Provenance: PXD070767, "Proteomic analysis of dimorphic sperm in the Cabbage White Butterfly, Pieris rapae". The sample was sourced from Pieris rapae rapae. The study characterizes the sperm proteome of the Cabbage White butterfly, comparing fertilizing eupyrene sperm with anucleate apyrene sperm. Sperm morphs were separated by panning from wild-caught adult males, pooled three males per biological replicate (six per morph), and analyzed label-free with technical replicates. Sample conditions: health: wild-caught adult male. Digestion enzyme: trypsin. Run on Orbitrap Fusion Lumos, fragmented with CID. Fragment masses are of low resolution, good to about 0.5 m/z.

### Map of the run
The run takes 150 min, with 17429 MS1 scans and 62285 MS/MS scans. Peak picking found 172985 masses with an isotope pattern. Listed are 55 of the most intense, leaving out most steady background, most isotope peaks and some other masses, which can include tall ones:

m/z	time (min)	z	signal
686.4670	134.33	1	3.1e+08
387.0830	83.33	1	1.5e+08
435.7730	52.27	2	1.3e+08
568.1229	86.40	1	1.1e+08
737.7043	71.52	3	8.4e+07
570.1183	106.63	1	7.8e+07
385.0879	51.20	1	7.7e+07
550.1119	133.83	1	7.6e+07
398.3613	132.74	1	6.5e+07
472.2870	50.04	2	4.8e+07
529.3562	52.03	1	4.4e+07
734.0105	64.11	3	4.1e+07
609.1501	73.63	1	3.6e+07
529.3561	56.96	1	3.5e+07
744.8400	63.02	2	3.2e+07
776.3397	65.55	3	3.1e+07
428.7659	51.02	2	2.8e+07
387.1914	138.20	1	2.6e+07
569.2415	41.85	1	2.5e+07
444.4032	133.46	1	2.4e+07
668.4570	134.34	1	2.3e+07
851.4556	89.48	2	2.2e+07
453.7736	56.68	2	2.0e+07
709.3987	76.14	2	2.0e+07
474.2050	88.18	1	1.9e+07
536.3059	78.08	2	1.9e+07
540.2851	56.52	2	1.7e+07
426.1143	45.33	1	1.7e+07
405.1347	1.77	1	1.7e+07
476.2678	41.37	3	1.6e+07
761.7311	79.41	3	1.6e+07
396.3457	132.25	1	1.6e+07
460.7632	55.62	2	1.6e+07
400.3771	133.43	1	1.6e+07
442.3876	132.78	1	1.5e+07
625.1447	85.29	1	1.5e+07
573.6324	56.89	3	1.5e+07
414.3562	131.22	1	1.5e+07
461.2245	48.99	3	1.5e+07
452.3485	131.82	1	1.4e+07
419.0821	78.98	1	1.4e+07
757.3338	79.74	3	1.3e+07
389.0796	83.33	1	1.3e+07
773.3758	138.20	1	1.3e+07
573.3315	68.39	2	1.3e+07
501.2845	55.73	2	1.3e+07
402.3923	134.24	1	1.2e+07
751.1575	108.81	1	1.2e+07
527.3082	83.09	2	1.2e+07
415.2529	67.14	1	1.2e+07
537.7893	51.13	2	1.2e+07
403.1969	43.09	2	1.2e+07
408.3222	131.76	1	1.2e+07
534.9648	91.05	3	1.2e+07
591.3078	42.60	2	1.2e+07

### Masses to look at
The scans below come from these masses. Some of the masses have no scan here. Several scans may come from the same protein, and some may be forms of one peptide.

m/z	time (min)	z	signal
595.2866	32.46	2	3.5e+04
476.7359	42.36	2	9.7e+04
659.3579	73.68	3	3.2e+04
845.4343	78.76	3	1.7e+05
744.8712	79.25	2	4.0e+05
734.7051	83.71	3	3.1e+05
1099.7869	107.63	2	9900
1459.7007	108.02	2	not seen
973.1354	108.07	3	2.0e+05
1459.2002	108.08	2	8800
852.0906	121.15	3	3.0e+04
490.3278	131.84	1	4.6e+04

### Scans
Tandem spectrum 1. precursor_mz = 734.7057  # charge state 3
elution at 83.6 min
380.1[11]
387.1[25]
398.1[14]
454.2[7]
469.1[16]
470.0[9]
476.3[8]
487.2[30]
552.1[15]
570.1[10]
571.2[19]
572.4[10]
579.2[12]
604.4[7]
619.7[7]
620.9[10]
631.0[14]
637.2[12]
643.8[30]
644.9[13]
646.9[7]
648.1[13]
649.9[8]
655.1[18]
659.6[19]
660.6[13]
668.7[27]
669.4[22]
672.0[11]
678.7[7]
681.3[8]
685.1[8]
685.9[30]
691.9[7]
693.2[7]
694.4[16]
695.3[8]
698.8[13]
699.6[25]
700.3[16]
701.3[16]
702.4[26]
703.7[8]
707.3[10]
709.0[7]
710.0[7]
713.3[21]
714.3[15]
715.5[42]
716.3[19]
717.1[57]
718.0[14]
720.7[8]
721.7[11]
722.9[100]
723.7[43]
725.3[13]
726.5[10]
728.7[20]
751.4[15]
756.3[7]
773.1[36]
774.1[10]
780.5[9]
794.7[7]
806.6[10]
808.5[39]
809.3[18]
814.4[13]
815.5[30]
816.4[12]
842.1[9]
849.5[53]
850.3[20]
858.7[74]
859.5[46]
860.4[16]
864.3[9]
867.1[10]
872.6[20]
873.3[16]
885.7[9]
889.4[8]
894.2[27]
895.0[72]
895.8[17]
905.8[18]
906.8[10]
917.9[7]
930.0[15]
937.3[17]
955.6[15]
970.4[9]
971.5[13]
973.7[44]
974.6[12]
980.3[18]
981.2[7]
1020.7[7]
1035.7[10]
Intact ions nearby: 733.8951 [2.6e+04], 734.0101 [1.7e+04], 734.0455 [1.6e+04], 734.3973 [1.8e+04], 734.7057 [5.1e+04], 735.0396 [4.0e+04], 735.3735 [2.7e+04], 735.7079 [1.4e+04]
Call: QQSAATADSLYDHLVDIVQK (0.99)
Protein: Radial spokehead-like protein (PIBRA_LOCUS13755, A0A9P0TV81, Pieris brassicae)
Annotated peaks:
ion	m/z
y_4	487.2
y_11++	672.0
y_12++	715.5
b_14++	751.4
b_8-NH3	756.3
y_13++ or b_8	773.1
y_14++	808.5
y_7	814.4
b_16-H2O++	849.5
b_16++ or y_15++	858.7
y_17++	930.0
y_18++	973.7

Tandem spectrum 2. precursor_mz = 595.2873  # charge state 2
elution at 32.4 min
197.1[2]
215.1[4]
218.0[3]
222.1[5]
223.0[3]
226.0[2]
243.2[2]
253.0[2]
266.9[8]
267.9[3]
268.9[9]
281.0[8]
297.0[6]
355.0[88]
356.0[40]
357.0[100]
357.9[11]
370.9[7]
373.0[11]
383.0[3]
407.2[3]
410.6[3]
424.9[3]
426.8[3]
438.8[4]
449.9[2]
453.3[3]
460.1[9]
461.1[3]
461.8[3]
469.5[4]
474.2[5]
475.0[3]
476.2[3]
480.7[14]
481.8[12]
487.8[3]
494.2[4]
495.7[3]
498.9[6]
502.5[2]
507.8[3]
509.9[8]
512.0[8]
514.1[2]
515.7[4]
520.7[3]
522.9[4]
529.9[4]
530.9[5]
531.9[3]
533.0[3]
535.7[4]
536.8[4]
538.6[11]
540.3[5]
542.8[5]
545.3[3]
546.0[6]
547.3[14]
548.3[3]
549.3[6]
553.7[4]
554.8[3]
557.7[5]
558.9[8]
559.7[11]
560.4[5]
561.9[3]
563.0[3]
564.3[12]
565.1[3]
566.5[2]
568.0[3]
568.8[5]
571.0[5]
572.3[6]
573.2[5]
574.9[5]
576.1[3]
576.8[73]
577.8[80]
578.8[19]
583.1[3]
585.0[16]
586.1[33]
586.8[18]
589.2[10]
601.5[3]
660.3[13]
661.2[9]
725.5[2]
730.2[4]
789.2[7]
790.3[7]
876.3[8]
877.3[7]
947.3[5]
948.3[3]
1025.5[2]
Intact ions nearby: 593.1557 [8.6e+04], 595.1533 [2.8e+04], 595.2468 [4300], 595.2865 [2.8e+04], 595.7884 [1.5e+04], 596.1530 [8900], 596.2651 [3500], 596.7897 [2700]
Call: EIASEAENQAK (0.90)
Protein: Proteasome subunit alpha type (PIBRA_LOCUS10820, A0A9P0XH53, Pieris brassicae)
Annotated peaks:
ion	m/z
a_2	215.1
y_2	218.0
b_2	243.2
a_4	373.0
y_4	460.1
y_4 M+1	461.1
y_5-NH3	572.3
p-H2O++	586.1
y_5	589.2
y_6	660.3
b_7	730.2
y_8	876.3
y_9	947.3
y_9 M+1	948.3
b_10-H2O	1025.5

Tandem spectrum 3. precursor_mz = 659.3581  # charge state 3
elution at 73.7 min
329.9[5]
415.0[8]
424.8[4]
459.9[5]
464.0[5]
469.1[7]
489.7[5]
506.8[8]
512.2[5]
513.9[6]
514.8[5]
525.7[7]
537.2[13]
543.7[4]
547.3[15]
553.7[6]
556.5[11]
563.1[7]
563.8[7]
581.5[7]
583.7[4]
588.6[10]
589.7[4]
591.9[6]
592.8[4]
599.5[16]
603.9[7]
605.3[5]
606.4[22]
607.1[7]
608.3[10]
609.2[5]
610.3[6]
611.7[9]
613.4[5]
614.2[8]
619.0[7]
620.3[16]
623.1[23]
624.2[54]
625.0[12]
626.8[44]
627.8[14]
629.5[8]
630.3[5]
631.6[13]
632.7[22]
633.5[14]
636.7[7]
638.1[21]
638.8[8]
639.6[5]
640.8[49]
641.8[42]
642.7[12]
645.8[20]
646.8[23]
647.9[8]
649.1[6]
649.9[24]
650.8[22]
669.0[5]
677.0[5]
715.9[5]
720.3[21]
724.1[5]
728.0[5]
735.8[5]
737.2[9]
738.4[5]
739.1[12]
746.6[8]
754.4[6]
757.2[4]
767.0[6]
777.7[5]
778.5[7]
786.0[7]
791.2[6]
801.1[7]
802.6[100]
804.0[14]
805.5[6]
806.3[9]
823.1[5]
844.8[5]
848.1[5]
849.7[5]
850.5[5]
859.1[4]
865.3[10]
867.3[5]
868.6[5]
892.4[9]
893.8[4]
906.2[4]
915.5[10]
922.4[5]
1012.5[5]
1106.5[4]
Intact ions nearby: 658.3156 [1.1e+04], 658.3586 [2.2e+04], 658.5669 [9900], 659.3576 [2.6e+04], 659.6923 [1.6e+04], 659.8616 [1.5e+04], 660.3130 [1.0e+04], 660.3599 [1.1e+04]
Call: YAHIQTGLAGVQISNYIK (0.99)
Protein: Actin (PIBRA_LOCUS14471, A0A9P0XHF4, Pieris brassicae)
Annotated peaks:
ion	m/z
b_10++	506.8
y_4	537.2
y_10++ or b_11-H2O++	547.3
b_11++	556.5
y_5-H2O	606.4
b_5	613.4
b_12++	620.3
y_5	624.2
b_14++ or y_6-NH3	720.3
y_6	737.2
y_14++	746.6
y_15++	802.6
y_7	865.3
b_17++	915.5
b_10	1012.5

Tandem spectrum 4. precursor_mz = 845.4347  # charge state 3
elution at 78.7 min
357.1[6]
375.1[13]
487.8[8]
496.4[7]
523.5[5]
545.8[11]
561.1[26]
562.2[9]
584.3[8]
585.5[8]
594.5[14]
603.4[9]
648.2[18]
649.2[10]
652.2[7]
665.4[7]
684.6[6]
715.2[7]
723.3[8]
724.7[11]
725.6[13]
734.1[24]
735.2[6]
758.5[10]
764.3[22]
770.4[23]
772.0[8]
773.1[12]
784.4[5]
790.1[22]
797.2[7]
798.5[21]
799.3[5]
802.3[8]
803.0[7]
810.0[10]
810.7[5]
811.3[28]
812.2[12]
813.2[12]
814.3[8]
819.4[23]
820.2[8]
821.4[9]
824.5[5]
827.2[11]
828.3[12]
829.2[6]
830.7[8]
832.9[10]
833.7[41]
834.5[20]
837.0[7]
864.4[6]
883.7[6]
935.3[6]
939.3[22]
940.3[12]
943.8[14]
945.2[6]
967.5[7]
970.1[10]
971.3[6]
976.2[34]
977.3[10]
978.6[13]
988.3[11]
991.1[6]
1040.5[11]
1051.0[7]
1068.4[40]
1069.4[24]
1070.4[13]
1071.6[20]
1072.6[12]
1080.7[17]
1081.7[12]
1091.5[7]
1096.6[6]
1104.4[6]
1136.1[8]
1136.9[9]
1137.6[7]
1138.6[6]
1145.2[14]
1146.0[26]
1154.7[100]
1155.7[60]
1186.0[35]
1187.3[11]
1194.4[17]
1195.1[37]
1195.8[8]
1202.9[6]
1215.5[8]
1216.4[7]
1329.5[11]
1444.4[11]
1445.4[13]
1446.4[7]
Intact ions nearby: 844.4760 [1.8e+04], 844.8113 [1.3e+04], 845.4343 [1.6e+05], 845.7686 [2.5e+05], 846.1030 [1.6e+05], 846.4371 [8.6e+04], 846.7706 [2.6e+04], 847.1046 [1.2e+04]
Call: ILTQKPPNVVDNFEQYSWEVK (0.99)
Protein: Radial spokehead-like protein (PIBRA_LOCUS13755, A0A9P0TV81, Pieris brassicae)
Annotated peaks:
ion	m/z
y_3-H2O	357.1
y_3	375.1
b_10++	545.8
y_4	561.1
y_4 M+1	562.2
b_5	584.3
b_11-H2O++	594.5
b_11++	603.4
y_5	648.2
y_5 M+1	649.2
y_10++	665.4
b_13++	734.1
b_14++	798.5
y_6	811.3
y_6 M+1	812.2
a_8	864.4
y_7	939.3
y_7 M+1	940.3
b_16++	943.8
y_16++	976.2
b_17-H2O++	978.6
y_8	1068.4
y_8 M+1	1069.4
b_18-H2O++	1071.6
b_18++	1080.7
b_19-H2O++	1136.1
b_19++	1145.2
y_19++	1154.7
b_20-NH3++ or b_20-H2O++	1186.0
b_20++	1194.4
y_9	1215.5
y_9 M+1	1216.4
y_10	1329.5
y_11	1444.4

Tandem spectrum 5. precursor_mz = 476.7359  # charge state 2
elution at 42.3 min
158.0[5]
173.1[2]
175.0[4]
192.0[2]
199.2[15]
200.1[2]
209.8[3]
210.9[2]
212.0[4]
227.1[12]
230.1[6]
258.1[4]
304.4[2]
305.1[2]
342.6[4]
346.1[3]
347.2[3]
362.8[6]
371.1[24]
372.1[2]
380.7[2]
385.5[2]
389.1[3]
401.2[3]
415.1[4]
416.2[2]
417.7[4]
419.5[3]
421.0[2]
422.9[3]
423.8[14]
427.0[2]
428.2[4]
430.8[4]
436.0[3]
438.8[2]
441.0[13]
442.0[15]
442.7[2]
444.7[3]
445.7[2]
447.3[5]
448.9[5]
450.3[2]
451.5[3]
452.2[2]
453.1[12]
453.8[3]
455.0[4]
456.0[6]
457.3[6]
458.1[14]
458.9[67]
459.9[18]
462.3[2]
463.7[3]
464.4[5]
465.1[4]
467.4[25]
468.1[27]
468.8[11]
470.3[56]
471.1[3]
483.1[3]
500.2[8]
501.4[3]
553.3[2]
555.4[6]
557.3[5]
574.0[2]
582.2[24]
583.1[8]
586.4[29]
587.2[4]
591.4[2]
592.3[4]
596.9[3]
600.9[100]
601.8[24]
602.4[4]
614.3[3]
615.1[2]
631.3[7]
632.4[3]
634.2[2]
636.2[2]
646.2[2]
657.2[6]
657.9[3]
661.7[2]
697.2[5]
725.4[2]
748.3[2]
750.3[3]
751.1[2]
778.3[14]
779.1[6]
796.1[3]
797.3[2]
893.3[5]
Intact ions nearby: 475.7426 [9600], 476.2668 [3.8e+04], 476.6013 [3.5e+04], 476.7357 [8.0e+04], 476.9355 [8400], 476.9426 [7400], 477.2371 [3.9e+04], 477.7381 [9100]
Call: RVDEMFR (0.99)
Protein: Radial spokehead-like protein (PIBRA_LOCUS13755, A0A9P0TV81, Pieris brassicae)
Annotated peaks:
ion	m/z
y_1-NH3	158.0
y_1	175.0
y_2-NH3	305.1
b_3	371.1
b_3 M+1	372.1
y_3	453.1
b_4	500.2
b_4 M+1	501.4
y_4	582.2
y_4 M+1	583.1
b_5	631.3
b_5 M+1	632.4
y_5	697.2
b_6	778.3
b_6 M+1	779.1

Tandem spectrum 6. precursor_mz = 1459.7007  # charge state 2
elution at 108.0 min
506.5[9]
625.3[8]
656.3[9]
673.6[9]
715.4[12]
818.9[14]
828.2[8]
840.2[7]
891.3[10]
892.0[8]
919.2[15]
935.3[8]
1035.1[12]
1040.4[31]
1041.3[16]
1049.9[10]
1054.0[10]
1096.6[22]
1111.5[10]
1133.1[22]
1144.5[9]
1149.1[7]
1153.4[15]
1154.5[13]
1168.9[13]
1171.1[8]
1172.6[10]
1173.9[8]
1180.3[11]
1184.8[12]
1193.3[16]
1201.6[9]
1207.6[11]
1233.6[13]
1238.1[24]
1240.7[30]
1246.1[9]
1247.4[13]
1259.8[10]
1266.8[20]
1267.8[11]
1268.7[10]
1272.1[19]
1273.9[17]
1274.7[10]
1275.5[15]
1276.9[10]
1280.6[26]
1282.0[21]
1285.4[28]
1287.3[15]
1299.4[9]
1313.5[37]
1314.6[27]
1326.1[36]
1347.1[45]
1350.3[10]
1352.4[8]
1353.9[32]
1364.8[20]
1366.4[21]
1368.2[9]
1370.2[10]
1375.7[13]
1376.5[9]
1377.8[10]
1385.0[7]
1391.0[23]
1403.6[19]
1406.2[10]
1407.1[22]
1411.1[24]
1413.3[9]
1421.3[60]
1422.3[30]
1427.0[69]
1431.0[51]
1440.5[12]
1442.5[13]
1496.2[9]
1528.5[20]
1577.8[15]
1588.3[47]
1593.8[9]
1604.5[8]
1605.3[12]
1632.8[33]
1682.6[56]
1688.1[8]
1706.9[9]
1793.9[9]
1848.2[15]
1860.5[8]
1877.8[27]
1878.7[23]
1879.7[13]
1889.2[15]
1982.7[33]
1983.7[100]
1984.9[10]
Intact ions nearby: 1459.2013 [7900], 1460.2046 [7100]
Call: VYWVC[Carbamidomethyl]NLPGESWIC[Carbamidomethyl]LPDLTPDQVR as its M+1 isotope (0.40)
Protein: a variant or close relative of Radial spokehead-like protein (PIBRA_LOCUS13755, A0A9P0TV81, Pieris brassicae), if the peptide is right
Annotated peaks:
ion	m/z
y_6	715.4
y_7	828.2
b_7	935.3
y_9	1040.4
y_9 M+1	1041.3
y_10	1153.4
y_10 M+1	1154.5
y_11	1313.5
y_11 M+1	1314.6
y_12	1427.0
b_13	1604.5
b_15	1877.8
b_15 M+1	1878.7
y_17	1982.7

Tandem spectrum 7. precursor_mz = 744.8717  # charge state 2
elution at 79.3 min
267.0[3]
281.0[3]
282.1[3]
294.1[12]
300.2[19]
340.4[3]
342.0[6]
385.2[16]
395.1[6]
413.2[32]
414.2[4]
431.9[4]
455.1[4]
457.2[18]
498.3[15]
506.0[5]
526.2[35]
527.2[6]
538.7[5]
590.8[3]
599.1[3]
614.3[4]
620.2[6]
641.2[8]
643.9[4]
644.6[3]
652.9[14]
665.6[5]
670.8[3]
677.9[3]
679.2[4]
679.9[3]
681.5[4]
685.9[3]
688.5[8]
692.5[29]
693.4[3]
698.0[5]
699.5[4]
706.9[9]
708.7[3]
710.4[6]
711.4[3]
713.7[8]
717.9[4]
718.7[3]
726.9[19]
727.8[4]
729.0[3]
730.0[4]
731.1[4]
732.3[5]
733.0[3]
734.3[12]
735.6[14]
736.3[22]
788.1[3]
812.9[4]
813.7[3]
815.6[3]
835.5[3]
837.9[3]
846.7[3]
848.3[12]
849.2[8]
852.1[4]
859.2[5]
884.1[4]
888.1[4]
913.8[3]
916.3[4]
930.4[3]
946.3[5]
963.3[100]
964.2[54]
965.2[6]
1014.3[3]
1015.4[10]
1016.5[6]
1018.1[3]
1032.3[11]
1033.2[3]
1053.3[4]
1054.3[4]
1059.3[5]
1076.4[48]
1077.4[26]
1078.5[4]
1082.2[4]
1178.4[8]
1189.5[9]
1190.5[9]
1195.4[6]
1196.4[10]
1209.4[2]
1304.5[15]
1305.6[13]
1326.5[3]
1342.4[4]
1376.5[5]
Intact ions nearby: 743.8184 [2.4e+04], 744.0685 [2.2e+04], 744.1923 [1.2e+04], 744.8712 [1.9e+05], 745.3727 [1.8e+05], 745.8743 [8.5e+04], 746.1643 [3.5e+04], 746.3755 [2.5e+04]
Call: IADLIDNNYYFK (0.99)
Protein: Radial spokehead-like protein (PIBRA_LOCUS13755, A0A9P0TV81, Pieris brassicae)
Annotated peaks:
ion	m/z
b_3-H2O	282.1
y_2	294.1
b_3	300.2
a_4	385.2
b_4-H2O	395.1
b_4	413.2
b_4 M+1	414.2
y_3	457.2
a_5	498.3
b_5	526.2
b_5 M+1	527.2
y_4	620.2
b_6	641.2
y_10++	652.9
y_11++	688.5
y_5	734.3
p-H2O++	735.6
y_6	848.3
y_6 M+1	849.2
y_7-NH3	946.3
y_7	963.3
y_7 M+1	964.2
b_9-H2O	1014.3
b_9-NH3	1015.4
b_9-NH3 M+1	1016.5
b_9	1032.3
b_9 M+1	1033.2
y_8	1076.4
y_8 M+1	1077.4
b_10-NH3	1178.4
y_9	1189.5
b_10	1195.4
y_10	1304.5
y_10 M+1	1305.6

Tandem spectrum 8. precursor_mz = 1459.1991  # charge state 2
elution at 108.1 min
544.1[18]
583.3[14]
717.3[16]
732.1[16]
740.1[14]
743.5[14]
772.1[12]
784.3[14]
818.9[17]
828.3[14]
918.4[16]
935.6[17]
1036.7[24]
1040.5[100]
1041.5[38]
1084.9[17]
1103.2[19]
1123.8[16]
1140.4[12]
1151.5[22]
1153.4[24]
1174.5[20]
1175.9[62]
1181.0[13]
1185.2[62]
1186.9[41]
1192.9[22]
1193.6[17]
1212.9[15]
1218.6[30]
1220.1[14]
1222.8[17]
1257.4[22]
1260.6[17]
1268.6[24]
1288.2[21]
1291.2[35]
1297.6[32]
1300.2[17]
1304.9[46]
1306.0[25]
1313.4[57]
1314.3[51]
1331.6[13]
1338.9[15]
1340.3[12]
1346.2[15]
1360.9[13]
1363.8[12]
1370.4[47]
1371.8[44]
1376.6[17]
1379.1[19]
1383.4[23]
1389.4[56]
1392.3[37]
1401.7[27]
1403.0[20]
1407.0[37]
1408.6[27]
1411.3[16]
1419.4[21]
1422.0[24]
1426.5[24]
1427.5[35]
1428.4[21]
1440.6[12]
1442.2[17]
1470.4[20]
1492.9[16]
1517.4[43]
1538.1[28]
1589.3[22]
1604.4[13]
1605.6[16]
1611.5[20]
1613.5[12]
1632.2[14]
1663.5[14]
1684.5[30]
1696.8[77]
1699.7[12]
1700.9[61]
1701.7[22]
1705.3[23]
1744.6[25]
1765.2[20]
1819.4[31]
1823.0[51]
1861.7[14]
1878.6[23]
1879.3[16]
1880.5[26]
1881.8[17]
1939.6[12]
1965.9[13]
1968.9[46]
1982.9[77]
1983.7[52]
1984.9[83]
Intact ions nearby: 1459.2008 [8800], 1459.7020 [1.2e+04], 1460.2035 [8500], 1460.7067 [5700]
Call: VYWVC[Carbamidomethyl]NLPGESWIC[Carbamidomethyl]LPDLTPDQVR (0.90)
Protein: a variant or close relative of Radial spokehead-like protein (PIBRA_LOCUS13755, A0A9P0TV81, Pieris brassicae)
Annotated peaks:
ion	m/z
y_7	828.3
b_7-NH3	918.4
y_9	1040.5
y_9 M+1	1041.5
y_10	1153.4
b_10	1218.6
y_11	1313.4
y_11 M+1	1314.3
y_12-H2O	1408.6
y_14	1699.7
y_17-NH3	1965.9
y_17	1982.9
y_17 M+1	1983.7

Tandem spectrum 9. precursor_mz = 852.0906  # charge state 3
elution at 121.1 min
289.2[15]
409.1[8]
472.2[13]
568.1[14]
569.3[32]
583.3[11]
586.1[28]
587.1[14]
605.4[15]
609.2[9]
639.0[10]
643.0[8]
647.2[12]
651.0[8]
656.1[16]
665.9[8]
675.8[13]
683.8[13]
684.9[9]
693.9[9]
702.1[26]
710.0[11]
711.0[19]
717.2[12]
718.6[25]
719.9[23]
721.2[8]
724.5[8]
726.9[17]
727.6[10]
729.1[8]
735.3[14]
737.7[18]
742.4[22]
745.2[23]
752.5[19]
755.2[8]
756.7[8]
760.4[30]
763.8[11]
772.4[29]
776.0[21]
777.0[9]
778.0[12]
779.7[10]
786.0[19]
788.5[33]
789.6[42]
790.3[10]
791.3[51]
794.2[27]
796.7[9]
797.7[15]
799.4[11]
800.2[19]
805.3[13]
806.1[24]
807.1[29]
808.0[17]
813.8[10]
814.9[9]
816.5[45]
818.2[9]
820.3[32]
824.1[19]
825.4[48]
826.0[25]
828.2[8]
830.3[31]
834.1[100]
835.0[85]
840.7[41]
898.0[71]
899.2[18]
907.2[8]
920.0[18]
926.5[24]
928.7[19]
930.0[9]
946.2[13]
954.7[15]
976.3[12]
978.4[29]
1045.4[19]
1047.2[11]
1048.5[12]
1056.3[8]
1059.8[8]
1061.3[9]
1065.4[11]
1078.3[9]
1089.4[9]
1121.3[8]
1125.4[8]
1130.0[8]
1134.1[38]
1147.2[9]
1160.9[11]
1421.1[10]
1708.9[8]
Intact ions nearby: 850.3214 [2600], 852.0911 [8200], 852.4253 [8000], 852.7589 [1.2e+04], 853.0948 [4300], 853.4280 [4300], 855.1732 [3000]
Call: DFSALLLFASSTGDGELLEEVANR (0.99)
Protein: Coatomer subunit beta' (PMACD_LOCUS176, A0A821L071, Pieris macdunnoughi)
Annotated peaks:
ion	m/z
y_2	289.2
b_6	647.2
y_12++	651.0
b_13++	656.1
y_13++	702.1
y_6	717.2
y_14++	745.2
b_7	760.4
y_15++	788.5
y_7	830.3
y_17++	898.0
b_8	907.2
y_8-NH3	926.5
y_18++	954.7
b_9	978.4
b_20++	1048.5
b_10	1065.4

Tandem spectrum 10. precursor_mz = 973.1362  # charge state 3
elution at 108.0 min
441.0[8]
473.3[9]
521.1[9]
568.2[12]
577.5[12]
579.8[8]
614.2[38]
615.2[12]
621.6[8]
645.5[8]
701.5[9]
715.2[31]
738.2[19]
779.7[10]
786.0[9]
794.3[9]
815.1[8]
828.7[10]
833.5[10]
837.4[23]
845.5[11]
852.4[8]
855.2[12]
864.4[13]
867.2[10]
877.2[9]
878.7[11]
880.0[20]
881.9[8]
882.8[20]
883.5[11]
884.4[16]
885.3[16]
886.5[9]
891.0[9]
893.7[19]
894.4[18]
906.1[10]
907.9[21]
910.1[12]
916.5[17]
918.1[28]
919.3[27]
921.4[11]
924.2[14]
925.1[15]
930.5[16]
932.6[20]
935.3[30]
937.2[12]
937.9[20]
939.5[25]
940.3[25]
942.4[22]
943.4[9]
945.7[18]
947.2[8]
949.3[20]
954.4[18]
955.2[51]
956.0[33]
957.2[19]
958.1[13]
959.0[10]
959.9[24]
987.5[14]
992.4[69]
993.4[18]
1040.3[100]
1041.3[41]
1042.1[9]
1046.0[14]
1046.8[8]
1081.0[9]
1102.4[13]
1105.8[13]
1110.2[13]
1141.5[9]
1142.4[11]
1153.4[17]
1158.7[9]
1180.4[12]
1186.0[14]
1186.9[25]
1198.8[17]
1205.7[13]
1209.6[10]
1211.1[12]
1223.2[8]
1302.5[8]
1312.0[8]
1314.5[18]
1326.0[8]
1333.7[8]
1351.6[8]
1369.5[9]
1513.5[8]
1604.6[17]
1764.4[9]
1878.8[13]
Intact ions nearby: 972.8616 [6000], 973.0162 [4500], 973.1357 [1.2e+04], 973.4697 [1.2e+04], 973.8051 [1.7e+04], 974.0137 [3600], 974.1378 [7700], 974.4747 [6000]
Call: VYWVC[Carbamidomethyl]NLPGESWIC[Carbamidomethyl]LPDLTPDQVR (0.90)
Protein: a variant or close relative of Radial spokehead-like protein (PIBRA_LOCUS13755, A0A9P0TV81, Pieris brassicae)
Annotated peaks:
ion	m/z
y_5	614.2
y_5 M+1	615.2
y_6	715.2
b_14++	882.8
b_15-H2O++	930.5
b_7	935.3
b_15++	939.5
y_17++	992.4
y_9	1040.3
y_9 M+1	1041.3
y_19++	1105.8
y_10	1153.4
b_13	1604.6

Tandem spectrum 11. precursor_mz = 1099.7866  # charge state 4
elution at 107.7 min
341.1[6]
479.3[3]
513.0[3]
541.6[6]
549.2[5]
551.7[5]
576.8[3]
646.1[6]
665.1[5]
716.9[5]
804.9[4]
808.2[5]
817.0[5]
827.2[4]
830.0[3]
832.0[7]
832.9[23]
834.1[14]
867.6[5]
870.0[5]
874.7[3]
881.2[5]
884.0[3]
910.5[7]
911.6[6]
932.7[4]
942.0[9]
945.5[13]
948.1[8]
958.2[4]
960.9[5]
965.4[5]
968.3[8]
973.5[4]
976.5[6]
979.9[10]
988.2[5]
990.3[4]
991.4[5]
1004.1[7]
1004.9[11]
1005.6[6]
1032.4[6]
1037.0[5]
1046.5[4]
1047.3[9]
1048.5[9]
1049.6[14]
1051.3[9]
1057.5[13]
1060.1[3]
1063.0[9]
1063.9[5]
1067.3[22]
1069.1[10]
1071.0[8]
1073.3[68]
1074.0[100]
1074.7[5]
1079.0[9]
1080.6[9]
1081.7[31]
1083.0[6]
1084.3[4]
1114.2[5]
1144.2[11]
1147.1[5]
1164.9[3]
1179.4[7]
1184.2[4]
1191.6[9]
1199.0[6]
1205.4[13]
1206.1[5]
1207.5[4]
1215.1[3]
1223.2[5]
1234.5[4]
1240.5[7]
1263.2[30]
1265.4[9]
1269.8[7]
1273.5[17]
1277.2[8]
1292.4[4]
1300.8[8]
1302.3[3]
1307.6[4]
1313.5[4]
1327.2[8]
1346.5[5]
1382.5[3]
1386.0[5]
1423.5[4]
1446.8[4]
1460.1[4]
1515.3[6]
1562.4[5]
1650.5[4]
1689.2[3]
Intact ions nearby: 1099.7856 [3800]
Call: no confident match

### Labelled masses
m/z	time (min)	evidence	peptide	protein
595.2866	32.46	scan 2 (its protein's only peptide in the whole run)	EIASEAENQAK	Proteasome subunit alpha type (A0A9P0XH53) (rests on one peptide)
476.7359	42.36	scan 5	RVDEMFR	Radial spokehead-like protein (A0A9P0TV81)
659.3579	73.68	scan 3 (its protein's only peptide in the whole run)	YAHIQTGLAGVQISNYIK	Actin (A0A9P0XHF4) (rests on one peptide)
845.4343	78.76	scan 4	ILTQKPPNVVDNFEQYSWEVK	Radial spokehead-like protein (A0A9P0TV81)
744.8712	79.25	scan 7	IADLIDNNYYFK	Radial spokehead-like protein (A0A9P0TV81)
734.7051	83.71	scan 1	QQSAATADSLYDHLVDIVQK	Radial spokehead-like protein (A0A9P0TV81)
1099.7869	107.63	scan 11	unknown	-
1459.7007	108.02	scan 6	VYWVC[Carbamidomethyl]NLPGESWIC[Carbamidomethyl]LPDLTPDQVR as its M+1 isotope (only a guess)	a variant or close relative of Radial spokehead-like protein (A0A9P0TV81), if the peptide is right
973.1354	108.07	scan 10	VYWVC[Carbamidomethyl]NLPGESWIC[Carbamidomethyl]LPDLTPDQVR	a variant or close relative of Radial spokehead-like protein (A0A9P0TV81)
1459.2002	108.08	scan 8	VYWVC[Carbamidomethyl]NLPGESWIC[Carbamidomethyl]LPDLTPDQVR	a variant or close relative of Radial spokehead-like protein (A0A9P0TV81)
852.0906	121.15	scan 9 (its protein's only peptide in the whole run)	DFSALLLFASSTGDGELLEEVANR	Coatomer subunit beta' (A0A821L071) (rests on one peptide)
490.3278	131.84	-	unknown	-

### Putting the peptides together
- Scans 1, 4, 5, 7, 8 and 10: 5 peptides of Radial spokehead-like protein (PIBRA_LOCUS13755, A0A9P0TV81, Pieris brassicae) or of its close relatives. Scan 6 may belong here too.